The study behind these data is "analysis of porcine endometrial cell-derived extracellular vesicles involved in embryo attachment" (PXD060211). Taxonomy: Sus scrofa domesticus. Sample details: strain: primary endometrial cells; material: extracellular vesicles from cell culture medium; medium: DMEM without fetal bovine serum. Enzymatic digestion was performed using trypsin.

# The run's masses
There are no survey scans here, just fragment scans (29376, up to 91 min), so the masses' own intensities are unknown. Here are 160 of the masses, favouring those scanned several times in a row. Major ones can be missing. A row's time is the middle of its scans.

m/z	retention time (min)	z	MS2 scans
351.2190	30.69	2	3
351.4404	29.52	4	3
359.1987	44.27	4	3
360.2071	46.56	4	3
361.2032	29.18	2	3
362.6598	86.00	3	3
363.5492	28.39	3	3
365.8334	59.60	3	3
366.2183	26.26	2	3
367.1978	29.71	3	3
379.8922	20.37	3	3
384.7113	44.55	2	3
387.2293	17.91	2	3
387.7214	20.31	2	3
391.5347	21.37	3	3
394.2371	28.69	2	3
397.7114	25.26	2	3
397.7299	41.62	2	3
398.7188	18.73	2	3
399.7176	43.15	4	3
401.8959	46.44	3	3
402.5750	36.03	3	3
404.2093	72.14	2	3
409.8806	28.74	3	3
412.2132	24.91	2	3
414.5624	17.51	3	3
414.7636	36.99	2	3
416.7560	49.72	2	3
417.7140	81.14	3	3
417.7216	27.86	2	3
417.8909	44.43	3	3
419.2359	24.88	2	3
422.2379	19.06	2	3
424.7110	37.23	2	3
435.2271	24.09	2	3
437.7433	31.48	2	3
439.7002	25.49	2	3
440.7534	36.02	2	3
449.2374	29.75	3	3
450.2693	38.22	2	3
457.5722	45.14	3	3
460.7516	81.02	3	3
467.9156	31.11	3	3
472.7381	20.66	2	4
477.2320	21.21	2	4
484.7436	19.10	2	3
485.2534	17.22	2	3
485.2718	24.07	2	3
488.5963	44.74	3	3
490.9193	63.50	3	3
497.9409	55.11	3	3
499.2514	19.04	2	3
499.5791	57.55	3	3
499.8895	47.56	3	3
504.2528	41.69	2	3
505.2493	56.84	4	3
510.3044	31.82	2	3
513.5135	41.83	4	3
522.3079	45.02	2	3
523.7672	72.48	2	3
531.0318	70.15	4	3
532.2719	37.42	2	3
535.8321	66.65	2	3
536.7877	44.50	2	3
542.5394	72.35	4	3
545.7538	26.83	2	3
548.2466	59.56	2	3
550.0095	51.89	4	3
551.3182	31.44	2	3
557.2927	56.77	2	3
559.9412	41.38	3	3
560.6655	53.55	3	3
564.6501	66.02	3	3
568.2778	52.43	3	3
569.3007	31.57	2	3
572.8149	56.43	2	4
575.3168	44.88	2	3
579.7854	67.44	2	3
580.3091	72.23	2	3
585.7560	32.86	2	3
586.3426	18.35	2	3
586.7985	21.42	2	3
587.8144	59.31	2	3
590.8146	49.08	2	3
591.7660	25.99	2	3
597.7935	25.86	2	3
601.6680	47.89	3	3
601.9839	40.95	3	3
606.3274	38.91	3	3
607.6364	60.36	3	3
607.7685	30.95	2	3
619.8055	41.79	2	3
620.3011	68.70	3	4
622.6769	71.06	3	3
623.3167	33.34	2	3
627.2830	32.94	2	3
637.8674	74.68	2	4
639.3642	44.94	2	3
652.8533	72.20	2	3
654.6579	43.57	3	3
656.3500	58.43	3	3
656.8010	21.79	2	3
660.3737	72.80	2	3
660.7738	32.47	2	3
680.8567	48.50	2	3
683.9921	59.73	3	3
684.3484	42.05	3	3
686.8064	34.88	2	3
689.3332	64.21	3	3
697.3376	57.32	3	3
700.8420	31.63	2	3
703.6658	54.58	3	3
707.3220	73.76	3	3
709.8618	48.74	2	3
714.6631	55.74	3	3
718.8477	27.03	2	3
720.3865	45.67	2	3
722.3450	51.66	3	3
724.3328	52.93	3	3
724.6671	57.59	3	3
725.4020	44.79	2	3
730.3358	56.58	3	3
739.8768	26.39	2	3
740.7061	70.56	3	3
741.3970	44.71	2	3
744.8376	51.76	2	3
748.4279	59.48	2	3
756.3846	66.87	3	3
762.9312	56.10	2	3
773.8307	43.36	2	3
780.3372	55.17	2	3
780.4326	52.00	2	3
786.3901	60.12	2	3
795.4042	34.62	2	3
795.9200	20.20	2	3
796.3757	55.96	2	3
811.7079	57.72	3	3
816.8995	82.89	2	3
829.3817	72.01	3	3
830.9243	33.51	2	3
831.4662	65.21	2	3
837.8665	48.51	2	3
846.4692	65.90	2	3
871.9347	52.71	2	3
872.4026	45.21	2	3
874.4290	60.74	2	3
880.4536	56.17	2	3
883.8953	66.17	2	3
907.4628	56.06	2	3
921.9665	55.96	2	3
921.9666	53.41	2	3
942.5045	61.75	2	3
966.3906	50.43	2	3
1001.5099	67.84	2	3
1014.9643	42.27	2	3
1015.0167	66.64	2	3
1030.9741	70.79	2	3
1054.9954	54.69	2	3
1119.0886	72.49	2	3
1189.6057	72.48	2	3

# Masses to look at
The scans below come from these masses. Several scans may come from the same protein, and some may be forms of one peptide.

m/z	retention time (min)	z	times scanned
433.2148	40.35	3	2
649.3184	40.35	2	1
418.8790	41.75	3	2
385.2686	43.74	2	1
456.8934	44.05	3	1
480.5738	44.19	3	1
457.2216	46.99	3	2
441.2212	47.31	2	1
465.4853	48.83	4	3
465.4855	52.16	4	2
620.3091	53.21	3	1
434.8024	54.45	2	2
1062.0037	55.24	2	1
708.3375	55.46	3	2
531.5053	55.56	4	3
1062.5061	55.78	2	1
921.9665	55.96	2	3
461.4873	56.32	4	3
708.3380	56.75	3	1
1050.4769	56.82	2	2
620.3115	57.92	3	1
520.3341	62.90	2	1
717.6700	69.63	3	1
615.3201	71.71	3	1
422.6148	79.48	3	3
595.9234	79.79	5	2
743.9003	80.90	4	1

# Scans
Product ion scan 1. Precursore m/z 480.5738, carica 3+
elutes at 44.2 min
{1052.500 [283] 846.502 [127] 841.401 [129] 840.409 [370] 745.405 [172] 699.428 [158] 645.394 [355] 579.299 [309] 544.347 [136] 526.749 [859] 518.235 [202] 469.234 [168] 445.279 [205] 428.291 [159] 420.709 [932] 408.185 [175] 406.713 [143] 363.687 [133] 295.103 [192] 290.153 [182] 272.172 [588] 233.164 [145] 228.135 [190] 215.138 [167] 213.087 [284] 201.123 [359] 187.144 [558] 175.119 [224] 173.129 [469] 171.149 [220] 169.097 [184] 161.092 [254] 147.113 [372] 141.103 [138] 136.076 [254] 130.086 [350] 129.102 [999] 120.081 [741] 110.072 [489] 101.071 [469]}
Peptide: RLGHDFNPDVQAA - firm, 99%
From: Hemoglobin subunit beta (HBB, P02067) (or a close relative)
Peak labels:
b7++	420.709
b9++	526.749
F immonium	120.081
H immonium	110.072
Q immonium	101.071
b7+	840.409
b5+	579.299
y2+	161.092
b9-NH3++	518.235
b5++	290.153
b8++	469.234
b6++	363.687

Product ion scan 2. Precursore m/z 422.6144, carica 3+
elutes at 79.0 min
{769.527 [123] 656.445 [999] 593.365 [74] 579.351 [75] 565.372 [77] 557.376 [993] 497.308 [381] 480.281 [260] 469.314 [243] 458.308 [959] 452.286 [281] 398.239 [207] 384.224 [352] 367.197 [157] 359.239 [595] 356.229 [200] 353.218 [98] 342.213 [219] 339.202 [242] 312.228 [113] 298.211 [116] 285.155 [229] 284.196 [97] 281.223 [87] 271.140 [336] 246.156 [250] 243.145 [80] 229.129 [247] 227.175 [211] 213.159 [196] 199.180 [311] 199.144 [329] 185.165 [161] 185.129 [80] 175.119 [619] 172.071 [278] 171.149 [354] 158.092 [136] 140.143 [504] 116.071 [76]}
Peptide: LLGNVIVVVLAR - tentative, 60% / LLGNVLVVVLAR - tentative, 40%
From: Hemoglobin subunit beta (HBB, P02067) (or a close relative)
Peak labels under the best match:
y6+	656.445
y5+	557.376
y4+	458.308
y1+	175.119
y3+	359.239
b5+	497.308
int VV-CO	171.149
int LGNV	384.224
int GNV	271.140
int VV	199.144
a2+	199.180
int GN	172.071
b5-NH3+	480.281
y2+	246.156
y2-NH3+	229.129
a5+	469.314
int LGN	285.155
y3-NH3+	342.213
b2+	227.175
b4+	398.239
int VI	213.159
int VI-CO	185.165
y1-NH3+	158.092
y7+	769.527
int VVV	298.211
int VIV	312.228
b3+	284.196
int LA	185.129
b6-NH3+	593.365

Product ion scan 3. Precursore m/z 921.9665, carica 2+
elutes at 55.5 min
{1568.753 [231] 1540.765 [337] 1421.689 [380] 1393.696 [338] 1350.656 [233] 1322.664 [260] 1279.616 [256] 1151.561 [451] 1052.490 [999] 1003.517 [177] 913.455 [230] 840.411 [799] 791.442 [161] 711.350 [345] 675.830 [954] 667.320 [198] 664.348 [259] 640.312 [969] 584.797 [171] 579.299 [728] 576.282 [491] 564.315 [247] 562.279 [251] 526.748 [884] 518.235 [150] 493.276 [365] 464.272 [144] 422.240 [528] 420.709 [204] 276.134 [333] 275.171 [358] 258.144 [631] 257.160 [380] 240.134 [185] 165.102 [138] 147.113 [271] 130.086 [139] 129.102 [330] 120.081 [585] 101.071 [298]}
Relative to scan 1, this peptide measures about 403.22 Da heavier. Shared peaks include that scan's b5+, b7+ and b9++. Shifted by that mass: that scan's y2+ to 564.315 (y5+ here).
Peptide: RLGHDFNPDVQAAFQK - firm, 99%
From: Hemoglobin subunit beta (HBB, P02067) (or a close relative)
Peak labels:
b9+	1052.490
b11++	640.312
b12++	675.830
b9++	526.748
b7+	840.411
b5+	579.299
y2-NH3+	258.144
F immonium	120.081
y3+	422.240
b10++	576.282
b10+	1151.561
y2-H2O+	257.160
b13+	1421.689
y4+	493.276
y2+	275.171
b13++	711.350
a13+	1393.696
a14+	1540.765
int FQ	276.134
y1-H2O+	129.102
Q immonium	101.071
y1+	147.113
a12+	1322.664
b11+	1279.616
y5+	564.315
b12+	1350.656
b14+	1568.753
prec-NH3++	913.455
b12-NH3++	667.320
y9+	1003.517
y7+	791.442
b9-NH3++	518.235
b4+	464.272
y1-NH3+	130.086

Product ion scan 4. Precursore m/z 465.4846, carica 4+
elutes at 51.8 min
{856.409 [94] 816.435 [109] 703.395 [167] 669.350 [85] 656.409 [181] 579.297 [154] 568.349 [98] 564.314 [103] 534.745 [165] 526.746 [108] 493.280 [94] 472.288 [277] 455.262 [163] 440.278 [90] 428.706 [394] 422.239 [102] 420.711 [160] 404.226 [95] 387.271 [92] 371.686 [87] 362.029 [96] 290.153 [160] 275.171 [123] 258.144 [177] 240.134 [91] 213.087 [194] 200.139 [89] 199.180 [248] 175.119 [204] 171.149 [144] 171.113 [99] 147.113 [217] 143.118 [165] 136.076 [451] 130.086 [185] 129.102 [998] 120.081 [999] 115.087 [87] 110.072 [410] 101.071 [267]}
Peptide: no peptide assigned

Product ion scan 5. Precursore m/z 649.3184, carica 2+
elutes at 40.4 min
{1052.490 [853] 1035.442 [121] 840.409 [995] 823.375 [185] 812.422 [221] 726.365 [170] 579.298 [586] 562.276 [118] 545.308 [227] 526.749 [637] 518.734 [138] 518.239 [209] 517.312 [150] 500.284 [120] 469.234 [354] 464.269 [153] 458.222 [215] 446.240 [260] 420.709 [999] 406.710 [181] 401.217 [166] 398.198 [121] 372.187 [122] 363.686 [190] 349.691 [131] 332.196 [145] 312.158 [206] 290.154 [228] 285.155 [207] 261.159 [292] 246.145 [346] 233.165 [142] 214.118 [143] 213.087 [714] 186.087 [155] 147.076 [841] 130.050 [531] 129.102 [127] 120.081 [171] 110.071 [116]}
Against scan 1, the neutral mass is about 142.08 Da lighter. Recurring here: that scan's b5+, b5++, b6++, b7+, b7++, b8++ and b9++.
Peptide: RLGHDFNPDVQ - firm, 99%
From: Hemoglobin subunit beta (HBB, P02067) (or a close relative)
Peak labels:
b7++	420.709
b7+	840.409
b9+	1052.490
y1+	147.076
int PD	213.087
b9++	526.749
b5+	579.298
y1-NH3+	130.050
b8++	469.234
y2+	246.145
b5++	290.154
y4+	458.222
b9-NH3++	518.239
int PDV	312.158
b6++	363.686
b7-NH3+	823.375
F immonium	120.081
b6+	726.365
b4+	464.269
b5-NH3+	562.276
H immonium	110.071

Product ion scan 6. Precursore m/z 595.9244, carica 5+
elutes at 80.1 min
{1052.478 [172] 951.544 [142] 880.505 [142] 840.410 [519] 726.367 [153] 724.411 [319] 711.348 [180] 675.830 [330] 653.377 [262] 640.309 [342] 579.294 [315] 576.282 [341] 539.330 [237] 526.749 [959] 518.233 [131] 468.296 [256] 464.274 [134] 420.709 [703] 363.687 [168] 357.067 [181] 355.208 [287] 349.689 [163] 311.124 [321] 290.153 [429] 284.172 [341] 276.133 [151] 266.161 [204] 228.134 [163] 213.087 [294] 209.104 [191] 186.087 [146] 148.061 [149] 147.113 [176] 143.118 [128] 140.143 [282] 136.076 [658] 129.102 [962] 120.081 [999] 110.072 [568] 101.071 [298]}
Peptide: RLGHDFNPDVQAAFQKVVAGVANALAHK via the M+2 peak - firm, 98%
From: Hemoglobin subunit beta (HBB, P02067) (or a close relative)
Peak labels:
F immonium	120.081
y1-H2O+	129.102
b9++	526.749
b7++	420.709
H immonium	110.072
b7+	840.410
b5++	290.153
b11++	640.309
b10++	576.282
y2+	284.172
b12++	675.830
y7+	724.411
b5+	579.294
Q immonium	101.071
int PD	213.087
y3+	355.208
y6+	653.377
y4+	468.296
y5+	539.330
y2-H2O+	266.161
int AH	209.104
b13++	711.348
y1+	147.113
b9+	1052.478
b6++	363.687
int VQ	228.134
b6+	726.367
int FQ	276.133
int AN	186.087
y9+	880.505
y10+	951.544
b4+	464.274
b9-NH3++	518.233

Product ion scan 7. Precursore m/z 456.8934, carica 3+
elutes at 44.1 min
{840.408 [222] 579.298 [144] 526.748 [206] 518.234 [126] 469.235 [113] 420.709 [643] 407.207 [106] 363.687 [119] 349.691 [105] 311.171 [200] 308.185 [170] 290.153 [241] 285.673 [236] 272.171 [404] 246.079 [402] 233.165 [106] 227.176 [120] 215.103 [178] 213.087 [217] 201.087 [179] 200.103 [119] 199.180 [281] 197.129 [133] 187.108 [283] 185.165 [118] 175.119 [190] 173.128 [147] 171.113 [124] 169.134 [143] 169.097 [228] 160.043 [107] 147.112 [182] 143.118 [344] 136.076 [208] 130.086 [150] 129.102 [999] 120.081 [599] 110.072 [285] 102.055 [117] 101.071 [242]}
Relative to scan 5, this peptide measures about 71.04 Da heavier. Recurring here: scan 5's b5+, b5++, b6++, b7+, b7++, b8++ and b9++.
Peptide: RLGHDFNPDVQA - good, 85% / other - speculative, 15%
From: Hemoglobin subunit beta (HBB, P02067) (or a close relative)
Peak labels:
b7++	420.709
F immonium	120.081
H immonium	110.072
Q immonium	101.071
b5++	290.153
b7+	840.408
b9++	526.748
y2-NH3+	201.087
b5+	579.298
b9-NH3++	518.234
y2-H2O+	200.103
b6++	363.687
b8++	469.235

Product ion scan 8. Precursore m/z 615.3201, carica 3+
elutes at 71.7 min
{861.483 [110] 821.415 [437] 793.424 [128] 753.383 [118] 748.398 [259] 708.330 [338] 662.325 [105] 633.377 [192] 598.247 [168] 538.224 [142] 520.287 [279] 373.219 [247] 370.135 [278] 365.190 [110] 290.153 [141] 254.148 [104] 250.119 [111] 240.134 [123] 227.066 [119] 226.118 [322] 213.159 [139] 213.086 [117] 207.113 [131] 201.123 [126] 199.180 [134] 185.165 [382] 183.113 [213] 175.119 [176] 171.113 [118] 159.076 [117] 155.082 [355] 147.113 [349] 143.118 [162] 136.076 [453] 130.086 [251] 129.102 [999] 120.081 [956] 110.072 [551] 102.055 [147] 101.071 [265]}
Peptide: RLGHDFNPNVQAAFQK via the M+2 peak - tentative, 45% / other - tentative, 55%
From: Hemoglobin subunit beta (HBB, P02067) (or a close relative), if the peptide is right
Peak labels:
y1-H2O+	129.102
F immonium	120.081
H immonium	110.072
y1+	147.113
Q immonium	101.071
y1-NH3+	130.086
b5++	290.153

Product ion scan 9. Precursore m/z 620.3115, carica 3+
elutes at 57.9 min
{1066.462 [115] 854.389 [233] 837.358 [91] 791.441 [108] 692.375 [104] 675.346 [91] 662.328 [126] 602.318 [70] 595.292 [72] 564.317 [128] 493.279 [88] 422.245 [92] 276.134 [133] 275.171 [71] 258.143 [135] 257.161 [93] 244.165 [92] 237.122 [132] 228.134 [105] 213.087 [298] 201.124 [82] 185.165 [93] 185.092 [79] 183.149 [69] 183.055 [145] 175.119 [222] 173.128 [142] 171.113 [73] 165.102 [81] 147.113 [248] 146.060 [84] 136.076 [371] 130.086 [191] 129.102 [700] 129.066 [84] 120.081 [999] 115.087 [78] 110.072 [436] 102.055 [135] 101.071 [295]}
Relative to scan 3, this peptide measures about 15.99 Da heavier. Shared peaks include that scan's y1+, y2+, y3+, y4+, y5+ and y7+. Moved by the same mass: that scan's b5+ to 595.292.
Peptide: RLGH[+15.9949]DFNPDVQAAFQK - fair, 65% / other - speculative, 35%
From: Hemoglobin subunit beta (HBB, P02067) (or a close relative), if the peptide is right
Peak labels:
F immonium	120.081
y1-H2O+	129.102
H immonium	110.072
Q immonium	101.071
y1+	147.113
y1-NH3+	130.086
y2-NH3+	258.143
y5+	564.317
y7+	791.441
y6+	692.375
y2-H2O+	257.161
y3+	422.245
y6-NH3+	675.346
y4+	493.279
b5+	595.292
y2+	275.171

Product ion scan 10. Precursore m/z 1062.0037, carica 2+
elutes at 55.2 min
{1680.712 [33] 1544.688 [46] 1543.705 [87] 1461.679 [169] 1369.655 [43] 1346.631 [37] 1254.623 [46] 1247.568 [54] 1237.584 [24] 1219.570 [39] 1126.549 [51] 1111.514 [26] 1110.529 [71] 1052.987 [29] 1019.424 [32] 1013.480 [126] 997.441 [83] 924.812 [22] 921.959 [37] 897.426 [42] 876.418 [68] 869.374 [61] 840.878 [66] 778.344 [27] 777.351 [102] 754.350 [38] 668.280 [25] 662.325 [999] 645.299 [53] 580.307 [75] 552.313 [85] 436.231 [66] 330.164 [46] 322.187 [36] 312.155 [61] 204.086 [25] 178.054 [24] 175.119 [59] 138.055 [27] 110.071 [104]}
Peptide: LSELHC[+71.0371]DQLHVDPENFR - good, 90%
From: Hemoglobin subunit beta (HBB, P02067) (or a close relative)
Peak labels:
y5+	662.325
b12+	1461.679
y8+	1013.480
H immonium	110.071
y6+	777.351
y12+	1543.705
a5+	552.313
b8+	997.441
b5+	580.307
b9+	1110.529
y7+	876.418
y3+	436.231
y13++	840.878
b3-H2O+	312.155
b7+	869.374
y1+	175.119
b10+	1247.568
y5-NH3+	645.299
y9+	1126.549
b3+	330.164
y10+	1254.623
y11+	1369.655
y14++	897.426
b6+	754.350
b11+	1346.631
y2+	322.187
prec-H2O++	1052.987
y10-NH3+	1237.584

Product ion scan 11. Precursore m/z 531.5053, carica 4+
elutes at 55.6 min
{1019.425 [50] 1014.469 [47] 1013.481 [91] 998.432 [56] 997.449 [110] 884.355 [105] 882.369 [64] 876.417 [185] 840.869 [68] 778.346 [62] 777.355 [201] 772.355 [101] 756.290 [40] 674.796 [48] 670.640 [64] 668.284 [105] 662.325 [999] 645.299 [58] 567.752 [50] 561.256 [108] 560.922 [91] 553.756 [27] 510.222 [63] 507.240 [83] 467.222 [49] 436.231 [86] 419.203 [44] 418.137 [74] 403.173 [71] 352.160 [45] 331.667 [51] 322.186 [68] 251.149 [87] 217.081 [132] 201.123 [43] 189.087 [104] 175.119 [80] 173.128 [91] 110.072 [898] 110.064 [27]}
Same neutral mass as scan 10, in a different charge state and at about the same time. Shared peaks include that scan's y1+, y2+, y3+, y5+, y6+, y7+, y8+ and y13++.
Peptide: LSELHC[+71.0371]DQLHVDPENFR - good, 90%
From: Hemoglobin subunit beta (HBB, P02067) (or a close relative)
Peak labels:
y5+	662.325
H immonium	110.072
y6+	777.355
y7+	876.417
int SE	217.081
b8+	997.449
y13+++ M+1	561.256
int SE-CO	189.087
y12++	772.355
y13+++	560.922
y8+	1013.481
a2+	173.128
int LH	251.149
y3+	436.231
y8++	507.240
y1+	175.119
int C[+71.0371]DQ	418.137
y13++	840.869
y2+	322.186
y16+++	670.640
y5-NH3+	645.299
y5++	331.667
int SELH	467.222
int HVD	352.160
y3-NH3+	419.203
b2+	201.123

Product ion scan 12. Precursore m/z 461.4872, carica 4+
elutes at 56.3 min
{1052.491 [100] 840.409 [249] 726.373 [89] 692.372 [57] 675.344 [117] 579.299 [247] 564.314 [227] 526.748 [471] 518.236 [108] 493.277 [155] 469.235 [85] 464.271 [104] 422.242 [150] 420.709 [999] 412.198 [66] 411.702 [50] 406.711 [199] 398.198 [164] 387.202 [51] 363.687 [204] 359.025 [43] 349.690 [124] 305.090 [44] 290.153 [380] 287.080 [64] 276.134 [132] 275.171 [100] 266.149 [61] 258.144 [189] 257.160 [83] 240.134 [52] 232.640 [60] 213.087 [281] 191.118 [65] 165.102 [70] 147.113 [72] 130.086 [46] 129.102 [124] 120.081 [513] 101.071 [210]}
Same neutral mass as scan 3, in a different charge state. The peaks in common include that scan's b7+, b9+, b9++, y1+, y2+, y3+, y4+ and y5+.
Peptide: RLGHDFNPDVQAAFQK - firm, 99%
From: Hemoglobin subunit beta (HBB, P02067) (or a close relative)
Peak labels:
b7++	420.709
F immonium	120.081
b9++	526.748
b5++	290.153
int PD	213.087
b7+	840.409
b5+	579.299
y5+	564.314
Q immonium	101.071
b6++	363.687
y2-NH3+	258.144
y4+	493.277
y3+	422.242
int FQ	276.134
y1-H2O+	129.102
y6-NH3+	675.344
b9-NH3++	518.236
b4+	464.271
y2+	275.171
b9+	1052.491
b6+	726.373
b8++	469.235
y2-H2O+	257.160
y1+	147.113
b7-NH3++	412.198
b4++	232.640
y6+	692.372
b7-H2O++	411.702
y1-NH3+	130.086

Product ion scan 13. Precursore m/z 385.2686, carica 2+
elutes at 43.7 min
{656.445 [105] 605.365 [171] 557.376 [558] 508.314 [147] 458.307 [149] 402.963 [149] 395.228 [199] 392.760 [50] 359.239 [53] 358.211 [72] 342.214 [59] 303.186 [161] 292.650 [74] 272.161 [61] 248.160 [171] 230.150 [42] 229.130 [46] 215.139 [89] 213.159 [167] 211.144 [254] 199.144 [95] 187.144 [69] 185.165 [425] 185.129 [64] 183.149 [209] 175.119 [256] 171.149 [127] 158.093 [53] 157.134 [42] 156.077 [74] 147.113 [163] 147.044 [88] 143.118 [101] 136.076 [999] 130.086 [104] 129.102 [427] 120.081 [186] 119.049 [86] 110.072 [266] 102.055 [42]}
Peptide: IVVVLAR - tentative, 50% / LVVVLAR - tentative, 50%
From: Hemoglobin subunit beta (HBB, P02067) (or a close relative)
Peak labels under the best match:
y5+	557.376
a2+	185.165
y1+	175.119
b2+	213.159
y4+	458.307
y6+	656.445
y3-NH3+	342.214
y3+	359.239
y1-NH3+	158.093
y2-NH3+	229.130

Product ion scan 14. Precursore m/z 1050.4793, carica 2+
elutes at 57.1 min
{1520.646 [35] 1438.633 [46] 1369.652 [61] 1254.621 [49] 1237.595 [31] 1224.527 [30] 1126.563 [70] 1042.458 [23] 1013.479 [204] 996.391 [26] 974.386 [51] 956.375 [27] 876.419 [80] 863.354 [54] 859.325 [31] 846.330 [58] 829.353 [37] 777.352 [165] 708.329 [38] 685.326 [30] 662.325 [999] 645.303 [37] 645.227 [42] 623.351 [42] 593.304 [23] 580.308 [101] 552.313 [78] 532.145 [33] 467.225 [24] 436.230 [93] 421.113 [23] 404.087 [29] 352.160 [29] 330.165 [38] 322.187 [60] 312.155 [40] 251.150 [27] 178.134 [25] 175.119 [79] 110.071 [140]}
Peptide: LSELHC[+47.9847]DQLHVDPENFR - tentative, 40% / other - tentative, 60%
From: Hemoglobin subunit beta (HBB, P02067) (or a close relative), if the peptide is right
Peak labels:
y5+	662.325
y8+	1013.479
y6+	777.352
H immonium	110.071
b5+	580.308
y3+	436.230
y7+	876.419
y1+	175.119
a5+	552.313
y9+	1126.563
y11+	1369.652
y2+	322.187
b7+	846.330
b8+	974.386
y10+	1254.621
b12+	1438.633
b3-H2O+	312.155
b3+	330.165
y13++	829.353
y5-NH3+	645.303
y12+	1520.646
int HC[+47.9847]DQ	532.145
y10-NH3+	1237.595
y11++	685.326
b10+	1224.527
int HVD	352.160
int HC[+47.9847]D	404.087
b8-H2O+	956.375
int LH	251.150
int SELH	467.225

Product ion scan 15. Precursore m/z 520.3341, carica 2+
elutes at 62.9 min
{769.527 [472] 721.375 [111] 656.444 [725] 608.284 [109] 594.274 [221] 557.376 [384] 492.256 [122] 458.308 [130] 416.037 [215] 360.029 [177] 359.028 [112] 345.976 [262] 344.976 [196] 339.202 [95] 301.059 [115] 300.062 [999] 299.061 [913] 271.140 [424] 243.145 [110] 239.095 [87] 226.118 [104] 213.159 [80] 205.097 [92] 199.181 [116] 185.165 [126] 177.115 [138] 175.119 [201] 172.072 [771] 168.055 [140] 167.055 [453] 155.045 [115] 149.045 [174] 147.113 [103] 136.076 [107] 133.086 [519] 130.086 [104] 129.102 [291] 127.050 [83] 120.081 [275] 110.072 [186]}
Peptide: GNVIVVVLAR - tentative, 50% / GNVLVVVLAR - tentative, 50%
From: Hemoglobin subunit beta (HBB, P02067) (or a close relative)
Peak labels under the best match:
b2+	172.072
y6+	656.444
y7+	769.527
b3+	271.140
y5+	557.376
y1+	175.119
y4+	458.308
b2-NH3+	155.045
a3+	243.145

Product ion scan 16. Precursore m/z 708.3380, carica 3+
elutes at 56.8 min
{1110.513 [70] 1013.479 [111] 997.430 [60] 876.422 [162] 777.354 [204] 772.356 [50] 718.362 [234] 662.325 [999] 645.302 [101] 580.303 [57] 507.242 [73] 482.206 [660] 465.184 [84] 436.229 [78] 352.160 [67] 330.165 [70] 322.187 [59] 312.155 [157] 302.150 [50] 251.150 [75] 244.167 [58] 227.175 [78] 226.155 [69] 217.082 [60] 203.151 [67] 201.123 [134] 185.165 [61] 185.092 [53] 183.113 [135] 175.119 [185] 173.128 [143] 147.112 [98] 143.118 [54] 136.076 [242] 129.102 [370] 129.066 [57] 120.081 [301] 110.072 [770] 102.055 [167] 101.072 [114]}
The same neutral mass as scan 11, in a different charge state. The peaks in common include scan 11's y2+, y3+, y5+, y6+, y7+, y8+, y8++ and y12++.
Peptide: LSELHC[+71.0371]DQLHVDPENFR - good, 90%
From: Hemoglobin subunit beta (HBB, P02067) (or a close relative)
Peak labels:
y5+	662.325
H immonium	110.072
F immonium	120.081
y6+	777.354
y1+	175.119
E immonium	102.055
y7+	876.422
b3-H2O+	312.155
a2+	173.128
b2-H2O+	183.113
b2+	201.123
Q immonium	101.072
y8+	1013.479
y5-NH3+	645.302
y3+	436.229
int LH	251.150
y8++	507.242
b9+	1110.513
b3+	330.165
int HVD	352.160
b8+	997.430
int SE	217.082
y2+	322.187
b5+	580.303
y12++	772.356

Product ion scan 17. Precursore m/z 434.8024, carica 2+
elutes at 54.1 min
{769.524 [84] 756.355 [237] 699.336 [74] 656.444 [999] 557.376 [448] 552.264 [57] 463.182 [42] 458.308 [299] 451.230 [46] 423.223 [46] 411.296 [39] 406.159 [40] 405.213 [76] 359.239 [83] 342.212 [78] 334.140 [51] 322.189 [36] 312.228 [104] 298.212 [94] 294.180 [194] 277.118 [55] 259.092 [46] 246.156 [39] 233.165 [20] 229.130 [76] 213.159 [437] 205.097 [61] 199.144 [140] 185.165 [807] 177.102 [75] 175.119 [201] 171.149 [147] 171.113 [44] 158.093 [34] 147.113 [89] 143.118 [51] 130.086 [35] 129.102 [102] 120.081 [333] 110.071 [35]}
Peptide: VIVVVLAR - tentative, 50% / VLVVVLAR - tentative, 50%
From: Hemoglobin subunit beta (HBB, P02067) (or a close relative)
Peak labels under the best match:
y6+	656.444
a2+	185.165
y5+	557.376
b2+	213.159
y4+	458.308
y1+	175.119
int VV-CO	171.149
int VV	199.144
b3+	312.228
int VVV	298.212
y7+	769.524
y3+	359.239
y3-NH3+	342.212
y2-NH3+	229.130
b4+	411.296
y2+	246.156
y1-NH3+	158.093

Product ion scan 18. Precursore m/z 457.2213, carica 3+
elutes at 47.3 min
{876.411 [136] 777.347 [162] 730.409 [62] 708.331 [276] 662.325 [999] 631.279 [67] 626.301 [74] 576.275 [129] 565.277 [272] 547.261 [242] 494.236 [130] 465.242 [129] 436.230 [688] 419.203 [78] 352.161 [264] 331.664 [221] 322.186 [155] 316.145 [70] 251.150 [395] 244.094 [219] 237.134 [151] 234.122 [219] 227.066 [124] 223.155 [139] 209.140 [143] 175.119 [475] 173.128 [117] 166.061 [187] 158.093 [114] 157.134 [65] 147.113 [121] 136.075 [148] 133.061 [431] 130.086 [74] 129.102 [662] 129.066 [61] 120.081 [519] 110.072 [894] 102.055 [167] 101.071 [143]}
Relative to scan 11, this peptide measures about 753.35 Da lighter. Shared peaks include that scan's y1+, y2+, y3+, y5+, y5++, y6+ and y7+. Moved by the same mass: scan 11's b8+ to 244.094 (b2+ here).
Peptide: DQLHVDPENFR - firm, 99%
From: Hemoglobin subunit beta (HBB, P02067) (or a close relative)
Peak labels:
y5+	662.325
H immonium	110.072
y3+	436.230
F immonium	120.081
y1+	175.119
int LH	251.150
b6+	708.331
y4+	565.277
int HVD	352.161
y4-H2O+	547.261
y5++	331.664
b2+	244.094
E immonium	102.055
y6+	777.347
y2+	322.186
int HV	237.134
int HV-CO	209.140
Q immonium	101.071
int LH-CO	223.155
y7+	876.411
b4+	494.236
b5-NH3+	576.275
int LHVD	465.242
b2-NH3+	227.066
y1-NH3+	158.093
y3-NH3+	419.203

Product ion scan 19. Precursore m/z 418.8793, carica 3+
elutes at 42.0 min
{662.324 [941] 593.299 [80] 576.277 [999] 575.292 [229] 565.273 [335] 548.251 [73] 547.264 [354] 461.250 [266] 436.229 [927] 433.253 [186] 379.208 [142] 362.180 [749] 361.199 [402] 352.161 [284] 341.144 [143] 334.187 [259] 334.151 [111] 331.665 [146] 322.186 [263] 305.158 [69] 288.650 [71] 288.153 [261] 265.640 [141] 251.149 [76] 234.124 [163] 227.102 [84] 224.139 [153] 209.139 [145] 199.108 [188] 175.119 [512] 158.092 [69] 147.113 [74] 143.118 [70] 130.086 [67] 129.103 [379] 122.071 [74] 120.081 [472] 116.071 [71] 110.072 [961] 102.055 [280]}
Relative to scan 18, the neutral mass is about 115.03 Da lighter. Recurring here: that scan's y1+, y2+, y3+, y4+, y5+ and y5++. Shifted by that mass: that scan's b4+ to 379.208 (b3+ here), b6+ to 593.299 (b5+ here).
Peptide: QLHVDPENFR - firm, 99%
From: Hemoglobin subunit beta (HBB, P02067) (or a close relative)
Peak labels:
b5-NH3+	576.277
H immonium	110.072
y5+	662.324
y3+	436.229
b3-NH3+	362.180
y1+	175.119
F immonium	120.081
b3-H2O+	361.199
y4-H2O+	547.264
y4+	565.273
int HVD	352.161
E immonium	102.055
b4-NH3+	461.250
y2+	322.186
b5-H2O++	288.153
b5-H2O+	575.292
int PE-CO	199.108
b2-H2O+	224.139
y5++	331.665
int PEN	341.144
b3+	379.208
int PE	227.102
b5+	593.299
int LH	251.149
y1-NH3+	158.092
y2-NH3+	305.158

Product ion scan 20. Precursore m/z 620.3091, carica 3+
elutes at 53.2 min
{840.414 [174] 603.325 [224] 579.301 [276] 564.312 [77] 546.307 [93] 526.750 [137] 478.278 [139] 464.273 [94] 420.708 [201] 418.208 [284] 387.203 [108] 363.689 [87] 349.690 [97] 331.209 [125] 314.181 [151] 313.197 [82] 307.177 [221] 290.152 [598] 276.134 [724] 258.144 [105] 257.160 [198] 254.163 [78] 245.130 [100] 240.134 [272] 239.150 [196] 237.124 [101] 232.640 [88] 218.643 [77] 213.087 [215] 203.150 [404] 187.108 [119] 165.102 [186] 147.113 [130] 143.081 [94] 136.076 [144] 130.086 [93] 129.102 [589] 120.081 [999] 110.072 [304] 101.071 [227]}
Peptide: unidentified

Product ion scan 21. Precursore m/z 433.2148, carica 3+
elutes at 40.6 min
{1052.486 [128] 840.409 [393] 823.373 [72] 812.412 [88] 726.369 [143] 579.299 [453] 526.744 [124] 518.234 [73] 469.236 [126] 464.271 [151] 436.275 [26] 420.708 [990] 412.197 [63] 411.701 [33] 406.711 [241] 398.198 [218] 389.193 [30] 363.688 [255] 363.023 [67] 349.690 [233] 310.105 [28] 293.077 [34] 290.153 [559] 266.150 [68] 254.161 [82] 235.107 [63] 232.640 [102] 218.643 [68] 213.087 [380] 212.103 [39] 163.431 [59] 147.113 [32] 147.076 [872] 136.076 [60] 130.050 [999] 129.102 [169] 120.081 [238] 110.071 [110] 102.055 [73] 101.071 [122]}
The same neutral mass as scan 5, in a different charge state and at about the same time. The peaks in common include scan 5's b6+, b6++, b7+, b7++, b8++, b9+, b9++ and y1+.
Peptide: RLGHDFNPDVQ - firm, 99%
From: Hemoglobin subunit beta (HBB, P02067) (or a close relative)
Peak labels:
y1-NH3+	130.050
b7++	420.708
y1+	147.076
b5++	290.153
b5+	579.299
b7+	840.409
int PD	213.087
b6++	363.688
F immonium	120.081
b4+	464.271
b6+	726.369
b9+	1052.486
b8++	469.236
b9++	526.744
Q immonium	101.071
H immonium	110.071
b4++	232.640
a7+	812.412
b9-NH3++	518.234
b7-NH3++	412.197
int NP	212.103
b7-H2O++	411.701
a4+	436.275

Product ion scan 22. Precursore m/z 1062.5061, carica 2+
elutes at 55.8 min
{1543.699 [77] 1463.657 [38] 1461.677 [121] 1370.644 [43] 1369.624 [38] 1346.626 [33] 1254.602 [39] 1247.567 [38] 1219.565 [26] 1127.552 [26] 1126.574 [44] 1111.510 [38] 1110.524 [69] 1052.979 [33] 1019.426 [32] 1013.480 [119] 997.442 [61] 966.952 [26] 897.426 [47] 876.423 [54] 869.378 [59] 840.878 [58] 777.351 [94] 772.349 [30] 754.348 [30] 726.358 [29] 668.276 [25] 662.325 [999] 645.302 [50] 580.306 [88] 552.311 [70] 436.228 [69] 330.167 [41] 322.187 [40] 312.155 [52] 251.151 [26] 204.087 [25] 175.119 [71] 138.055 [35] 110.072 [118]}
Peptide: LSELHC[+71.0371]DQLHVDPENFR via the M+1 peak - good, 90%
From: Hemoglobin subunit beta (HBB, P02067) (or a close relative)
Peak labels:
y5+	662.325
b12+	1461.677
y8+	1013.480
H immonium	110.072
y6+	777.351
b5+	580.306
y12+	1543.699
y1+	175.119
a5+	552.311
b9+	1110.524
y3+	436.228
b8+	997.442
b7+	869.378
y13++	840.878
y7+	876.423
b3-H2O+	312.155
y5-NH3+	645.302
y14++	897.426
y9+	1126.574
b3+	330.167
y2+	322.187
y10+	1254.602
b10+	1247.567
y11+	1369.624
prec-H2O++	1052.979
b11+	1346.626
b6+	754.348
y12++	772.349
a6+	726.358
int LH	251.151

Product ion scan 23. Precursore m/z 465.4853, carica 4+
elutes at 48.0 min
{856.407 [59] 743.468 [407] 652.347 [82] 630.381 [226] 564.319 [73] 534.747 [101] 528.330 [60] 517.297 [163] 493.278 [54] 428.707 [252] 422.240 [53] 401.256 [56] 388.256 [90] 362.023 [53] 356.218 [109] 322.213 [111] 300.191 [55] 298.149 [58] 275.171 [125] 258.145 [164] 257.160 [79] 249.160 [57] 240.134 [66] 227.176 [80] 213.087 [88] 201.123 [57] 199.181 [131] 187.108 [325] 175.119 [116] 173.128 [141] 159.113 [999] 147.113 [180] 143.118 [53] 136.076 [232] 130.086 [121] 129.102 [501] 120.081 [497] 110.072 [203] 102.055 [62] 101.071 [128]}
Against scan 12, this peptide measures about 15.99 Da heavier. Recurring here: scan 12's y1+, y2+, y3+, y4+ and y5+. Moved by the same mass, divided by the ion's charge: that scan's b5++ to 298.149, b7+ to 856.407, b7++ to 428.707, b9++ to 534.747.
Peptide: RLGH[+15.9949]DFNPDVQAAFQK - fair, 70% / other - speculative, 30%
From: Hemoglobin subunit beta (HBB, P02067) (or a close relative), if the peptide is right
Peak labels:
y1-H2O+	129.102
F immonium	120.081
b7++	428.707
H immonium	110.072
y1+	147.113
y2-NH3+	258.145
Q immonium	101.071
y2+	275.171
y1-NH3+	130.086
b9++	534.747
y2-H2O+	257.160
y5+	564.319
b7+	856.407
b5++	298.149
y4+	493.278
y3+	422.240

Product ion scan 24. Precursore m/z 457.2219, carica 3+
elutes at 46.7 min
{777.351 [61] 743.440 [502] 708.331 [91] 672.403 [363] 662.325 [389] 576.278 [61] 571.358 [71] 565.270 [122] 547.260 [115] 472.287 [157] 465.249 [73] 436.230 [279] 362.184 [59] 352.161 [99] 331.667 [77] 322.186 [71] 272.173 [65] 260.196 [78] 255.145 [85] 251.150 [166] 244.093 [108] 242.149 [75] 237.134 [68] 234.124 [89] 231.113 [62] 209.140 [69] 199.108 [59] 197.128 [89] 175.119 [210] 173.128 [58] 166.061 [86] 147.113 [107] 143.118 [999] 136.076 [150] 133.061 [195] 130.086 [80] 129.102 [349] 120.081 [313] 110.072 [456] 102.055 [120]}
Same precursor as scan 18. Recurring here: that scan's b6+, y1+, y2+, y3+, y4+, y5+, y5++ and y6+.
Peptide: DQLHVDPENFR - firm, 99%
From: Hemoglobin subunit beta (HBB, P02067) (or a close relative)
Peak labels:
H immonium	110.072
y5+	662.325
F immonium	120.081
y3+	436.230
y1+	175.119
y4+	565.270
E immonium	102.055
y4-H2O+	547.260
b2+	244.093
int HVD	352.161
b6+	708.331
y5++	331.667
int LHVD	465.249
y2+	322.186
y6+	777.351
b5-NH3+	576.278

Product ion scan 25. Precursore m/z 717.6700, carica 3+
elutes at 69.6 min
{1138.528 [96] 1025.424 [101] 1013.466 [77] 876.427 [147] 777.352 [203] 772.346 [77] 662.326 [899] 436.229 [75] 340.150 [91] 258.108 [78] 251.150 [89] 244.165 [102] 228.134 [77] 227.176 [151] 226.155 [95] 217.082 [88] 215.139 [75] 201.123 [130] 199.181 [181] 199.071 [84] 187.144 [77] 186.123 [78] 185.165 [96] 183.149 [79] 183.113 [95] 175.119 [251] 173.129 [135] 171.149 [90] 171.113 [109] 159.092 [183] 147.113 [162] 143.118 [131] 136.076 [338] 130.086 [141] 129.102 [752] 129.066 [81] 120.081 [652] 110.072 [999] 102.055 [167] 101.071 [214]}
Peptide: no confident match

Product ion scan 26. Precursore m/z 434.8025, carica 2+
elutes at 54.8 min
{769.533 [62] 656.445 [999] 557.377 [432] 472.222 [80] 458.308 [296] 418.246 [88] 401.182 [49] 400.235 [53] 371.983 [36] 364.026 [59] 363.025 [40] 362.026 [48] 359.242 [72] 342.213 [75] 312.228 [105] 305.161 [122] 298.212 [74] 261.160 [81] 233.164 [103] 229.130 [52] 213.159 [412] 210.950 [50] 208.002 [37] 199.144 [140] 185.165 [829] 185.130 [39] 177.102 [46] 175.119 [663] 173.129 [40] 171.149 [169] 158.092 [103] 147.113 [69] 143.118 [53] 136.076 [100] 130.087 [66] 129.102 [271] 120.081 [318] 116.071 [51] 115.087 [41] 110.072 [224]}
Peptide: VIVVVLAR - tentative, 50% / VLVVVLAR - tentative, 50%
From: Hemoglobin subunit beta (HBB, P02067) (or a close relative)
Peak labels under the best match:
y6+	656.445
a2+	185.165
y1+	175.119
y5+	557.377
b2+	213.159
y4+	458.308
int VV-CO	171.149
int VV	199.144
b3+	312.228
y1-NH3+	158.092
y3-NH3+	342.213
int VVV	298.212
y3+	359.242
y7+	769.533
y2-NH3+	229.130
int LA	185.130

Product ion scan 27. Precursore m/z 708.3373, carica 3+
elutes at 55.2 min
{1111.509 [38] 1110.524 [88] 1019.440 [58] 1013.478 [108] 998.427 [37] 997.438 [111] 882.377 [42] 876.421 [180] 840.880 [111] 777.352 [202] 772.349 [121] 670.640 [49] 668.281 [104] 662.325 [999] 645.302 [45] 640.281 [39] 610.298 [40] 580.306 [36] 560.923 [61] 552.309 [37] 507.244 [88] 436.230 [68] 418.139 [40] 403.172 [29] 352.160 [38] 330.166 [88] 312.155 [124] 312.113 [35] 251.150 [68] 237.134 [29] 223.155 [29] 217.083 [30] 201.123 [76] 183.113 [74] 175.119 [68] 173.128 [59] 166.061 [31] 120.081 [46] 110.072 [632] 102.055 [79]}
Same neutral mass as scan 11, in a different charge state and at about the same time. The peaks in common include scan 11's y5+, y6+, y7+, y8+, y8++, y12++, y13++ and y16+++.
Peptide: LSELHC[+71.0371]DQLHVDPENFR - good, 90%
From: Hemoglobin subunit beta (HBB, P02067) (or a close relative)
Peak labels:
y5+	662.325
H immonium	110.072
y6+	777.352
y7+	876.421
b3-H2O+	312.155
y12++	772.349
y13++	840.880
b8+	997.438
y8+	1013.478
b9+	1110.524
y8++	507.244
b3+	330.166
E immonium	102.055
b2+	201.123
b2-H2O+	183.113
y3+	436.230
int LH	251.150
y1+	175.119
a2+	173.128
y16+++	670.640
F immonium	120.081
y5-NH3+	645.302
int C[+71.0371]DQ	418.139
int HVD	352.160
a5+	552.309
b5+	580.306
int HC[+71.0371]	312.113
int SE	217.083
int LH-CO	223.155
int HV	237.134

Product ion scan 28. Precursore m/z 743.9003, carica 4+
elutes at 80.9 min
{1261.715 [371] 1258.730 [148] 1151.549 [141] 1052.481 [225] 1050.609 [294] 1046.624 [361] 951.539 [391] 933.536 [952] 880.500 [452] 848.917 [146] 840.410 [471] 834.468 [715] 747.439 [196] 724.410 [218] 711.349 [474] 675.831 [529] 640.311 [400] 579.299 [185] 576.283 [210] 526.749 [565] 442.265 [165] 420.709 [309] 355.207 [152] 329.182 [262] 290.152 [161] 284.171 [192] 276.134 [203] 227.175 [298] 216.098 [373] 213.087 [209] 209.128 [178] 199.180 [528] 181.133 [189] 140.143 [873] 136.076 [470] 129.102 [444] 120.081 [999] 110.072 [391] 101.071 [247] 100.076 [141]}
Peptide: RLGHDFNPNVQAAFQKVVAGVANALAHK - good, 90%
From: Hemoglobin subunit beta (HBB, P02067) (or a close relative)
Peak labels:
F immonium	120.081
b7+	840.410
y9+	880.500
y1-H2O+	129.102
y10+	951.539
H immonium	110.072
b7++	420.709
y11+	1050.609
Q immonium	101.071
y7+	724.410
y2+	284.171
b5+	579.299
b5++	290.152
y3+	355.207

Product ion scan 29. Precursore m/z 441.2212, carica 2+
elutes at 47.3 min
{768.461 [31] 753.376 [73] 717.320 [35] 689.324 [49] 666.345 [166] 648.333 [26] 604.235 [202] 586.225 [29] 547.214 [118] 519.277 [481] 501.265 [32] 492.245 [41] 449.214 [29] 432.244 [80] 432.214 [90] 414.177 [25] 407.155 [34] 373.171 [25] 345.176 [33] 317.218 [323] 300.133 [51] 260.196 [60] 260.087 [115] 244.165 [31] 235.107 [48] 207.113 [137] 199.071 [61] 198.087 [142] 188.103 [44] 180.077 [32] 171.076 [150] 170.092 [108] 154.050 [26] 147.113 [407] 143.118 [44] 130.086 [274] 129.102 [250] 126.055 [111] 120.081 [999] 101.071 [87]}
Peptide: QSFSDGLK - firm, 99%
From: Hemoglobin subunit beta (HBB, P02067) (or a close relative)
Peak labels:
F immonium	120.081
y5+	519.277
y1+	147.113
y3+	317.218
y1-NH3+	130.086
y1-H2O+	129.102
b6-H2O+	604.235
y6+	666.345
b2-H2O+	198.087
int SF-CO	207.113
b5-H2O+	547.214
int SDG	260.087
prec-H2O++	432.214
a1+	101.071
y4+	432.244
y7+	753.376
b2-NH3+	199.071
y2+	260.196
int SF	235.107
a2+	188.103
b7-H2O+	717.320
int FSDG	407.155
y5-H2O+	501.265
y6-H2O+	648.333
int SDGL	373.171

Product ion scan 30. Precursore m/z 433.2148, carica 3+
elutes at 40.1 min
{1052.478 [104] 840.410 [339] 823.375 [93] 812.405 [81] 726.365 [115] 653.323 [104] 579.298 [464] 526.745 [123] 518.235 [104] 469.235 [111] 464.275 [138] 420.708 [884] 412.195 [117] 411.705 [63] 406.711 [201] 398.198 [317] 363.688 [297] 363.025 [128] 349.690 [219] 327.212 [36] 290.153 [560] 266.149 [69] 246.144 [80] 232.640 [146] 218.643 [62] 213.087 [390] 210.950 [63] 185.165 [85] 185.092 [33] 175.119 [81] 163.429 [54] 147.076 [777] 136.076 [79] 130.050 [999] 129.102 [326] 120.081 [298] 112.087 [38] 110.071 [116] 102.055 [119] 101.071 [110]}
The same precursor as scan 21. Shared peaks include that scan's b5++, b6+, b6++, b7+, b7++, b8++, b9++ and y1+.
Peptide: RLGHDFNPDVQ - firm, 99%
From: Hemoglobin subunit beta (HBB, P02067) (or a close relative)
Peak labels:
y1-NH3+	130.050
b7++	420.708
y1+	147.076
b5++	290.153
b5+	579.298
int PD	213.087
b7+	840.410
F immonium	120.081
b6++	363.688
b4++	232.640
b4+	464.275
b9++	526.745
b7-NH3++	412.195
H immonium	110.071
b6+	726.365
b8++	469.235
Q immonium	101.071
b9-NH3++	518.235
y2+	246.144
b7-H2O++	411.705
R-NH3 immonium	112.087
b3+	327.212
int PD-CO	185.092

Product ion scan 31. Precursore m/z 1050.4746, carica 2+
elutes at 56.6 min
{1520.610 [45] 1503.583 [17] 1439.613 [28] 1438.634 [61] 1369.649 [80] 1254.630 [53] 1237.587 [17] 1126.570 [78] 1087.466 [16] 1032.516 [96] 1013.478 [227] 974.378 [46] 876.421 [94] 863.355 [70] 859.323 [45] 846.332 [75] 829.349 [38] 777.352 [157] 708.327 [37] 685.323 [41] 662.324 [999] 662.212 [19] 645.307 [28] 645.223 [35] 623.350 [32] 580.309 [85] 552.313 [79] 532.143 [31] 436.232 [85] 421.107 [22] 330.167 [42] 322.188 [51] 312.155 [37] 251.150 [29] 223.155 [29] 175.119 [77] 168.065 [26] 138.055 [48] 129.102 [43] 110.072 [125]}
Peptide: LSELHC[+47.9847]DQLHVDPENFR - tentative, 40% / other - tentative, 60%
From: Hemoglobin subunit beta (HBB, P02067) (or a close relative), if the peptide is right
Peak labels:
y5+	662.324
y8+	1013.478
y6+	777.352
H immonium	110.072
y7+	876.421
y3+	436.232
b5+	580.309
y11+	1369.649
a5+	552.313
y9+	1126.570
y1+	175.119
b7+	846.332
b12+	1438.634
y10+	1254.630
y2+	322.188
b8+	974.378
b3+	330.167
y11++	685.323
y13++	829.349
b3-H2O+	312.155
int HC[+47.9847]DQ	532.143
int LH-CO	223.155
int LH	251.150
y5-NH3+	645.307
y10-NH3+	1237.587
b9+	1087.466

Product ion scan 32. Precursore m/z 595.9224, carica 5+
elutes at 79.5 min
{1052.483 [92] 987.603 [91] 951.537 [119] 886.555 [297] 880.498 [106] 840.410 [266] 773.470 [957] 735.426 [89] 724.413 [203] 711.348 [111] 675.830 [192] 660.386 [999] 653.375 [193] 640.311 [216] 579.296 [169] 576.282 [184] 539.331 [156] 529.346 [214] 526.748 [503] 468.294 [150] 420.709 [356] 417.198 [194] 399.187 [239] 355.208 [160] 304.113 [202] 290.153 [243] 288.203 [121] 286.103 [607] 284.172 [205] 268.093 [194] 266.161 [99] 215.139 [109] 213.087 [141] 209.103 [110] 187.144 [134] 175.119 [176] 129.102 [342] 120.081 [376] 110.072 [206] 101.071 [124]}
Peptide: RLGHDFNPDVQAAFQKVVAGVANALAHK via the M+2 peak - good, 95%
From: Hemoglobin subunit beta (HBB, P02067) (or a close relative)
Peak labels:
b9++	526.748
F immonium	120.081
b7++	420.709
y1-H2O+	129.102
b7+	840.410
b5++	290.153
b11++	640.311
H immonium	110.072
y2+	284.172
y7+	724.413
y6+	653.375
b12++	675.830
b10++	576.282
b5+	579.296
y3+	355.208
y5+	539.331
y4+	468.294
int PD	213.087
Q immonium	101.071
y10+	951.537
b13++	711.348
int AH	209.103
y9+	880.498
y2-H2O+	266.161
b9+	1052.483

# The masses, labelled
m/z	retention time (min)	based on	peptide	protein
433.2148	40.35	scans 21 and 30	RLGHDFNPDVQ	HBB (or a close relative)
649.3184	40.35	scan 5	RLGHDFNPDVQ	HBB (or a close relative)
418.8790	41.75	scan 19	QLHVDPENFR	HBB (or a close relative)
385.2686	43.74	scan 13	IVVVLAR (I or L uncertain)	HBB (or a close relative)
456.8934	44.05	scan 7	RLGHDFNPDVQA	HBB (or a close relative)
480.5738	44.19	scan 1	RLGHDFNPDVQAA	HBB (or a close relative)
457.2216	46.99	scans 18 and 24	DQLHVDPENFR	HBB (or a close relative)
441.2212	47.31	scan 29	QSFSDGLK	HBB (or a close relative)
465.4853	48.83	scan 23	RLGH[+15.9949]DFNPDVQAAFQK (uncertain)	HBB (or a close relative), if the peptide is right
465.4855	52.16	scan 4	unknown	-
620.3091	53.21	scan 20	unknown	-
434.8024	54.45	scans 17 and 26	VIVVVLAR (I or L uncertain)	HBB (or a close relative)
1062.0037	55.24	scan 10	LSELHC[+71.0371]DQLHVDPENFR	HBB (or a close relative)
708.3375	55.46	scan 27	LSELHC[+71.0371]DQLHVDPENFR	HBB (or a close relative)
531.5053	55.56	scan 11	LSELHC[+71.0371]DQLHVDPENFR	HBB (or a close relative)
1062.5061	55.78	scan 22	LSELHC[+71.0371]DQLHVDPENFR via the M+1 peak	HBB (or a close relative)
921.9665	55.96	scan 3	RLGHDFNPDVQAAFQK	HBB (or a close relative)
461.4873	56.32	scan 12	RLGHDFNPDVQAAFQK	HBB (or a close relative)
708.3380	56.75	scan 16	LSELHC[+71.0371]DQLHVDPENFR	HBB (or a close relative)
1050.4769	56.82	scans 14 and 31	LSELHC[+47.9847]DQLHVDPENFR (only a guess)	HBB (or a close relative), if the peptide is right
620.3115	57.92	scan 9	RLGH[+15.9949]DFNPDVQAAFQK (uncertain)	HBB (or a close relative), if the peptide is right
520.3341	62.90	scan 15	GNVIVVVLAR (I or L uncertain)	HBB (or a close relative)
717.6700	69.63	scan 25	unknown	-
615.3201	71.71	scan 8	RLGHDFNPNVQAAFQK via the M+2 peak (only a guess)	HBB (or a close relative), if the peptide is right
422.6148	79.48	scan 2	LLGNVIVVVLAR (I or L uncertain)	HBB (or a close relative)
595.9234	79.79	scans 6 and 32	RLGHDFNPDVQAAFQKVVAGVANALAHK via the M+2 peak	HBB (or a close relative)
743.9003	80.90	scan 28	RLGHDFNPNVQAAFQKVVAGVANALAHK	HBB (or a close relative)

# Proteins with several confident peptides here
- Scans 1, 2, 3, 5, 6, 7, 10, 11, 12, 13, 15, 16, 17, 18, 19, 21, 22, 24, 26, 27, 28, 29, 30 and 32: 14 peptides of Hemoglobin subunit beta (HBB, P02067). These scans cover residues 70-77 and 89-145 of its 147 residues. 5 of the peptides could also come from a close relative. Scans 8, 9, 14, 23 and 31 may belong here too.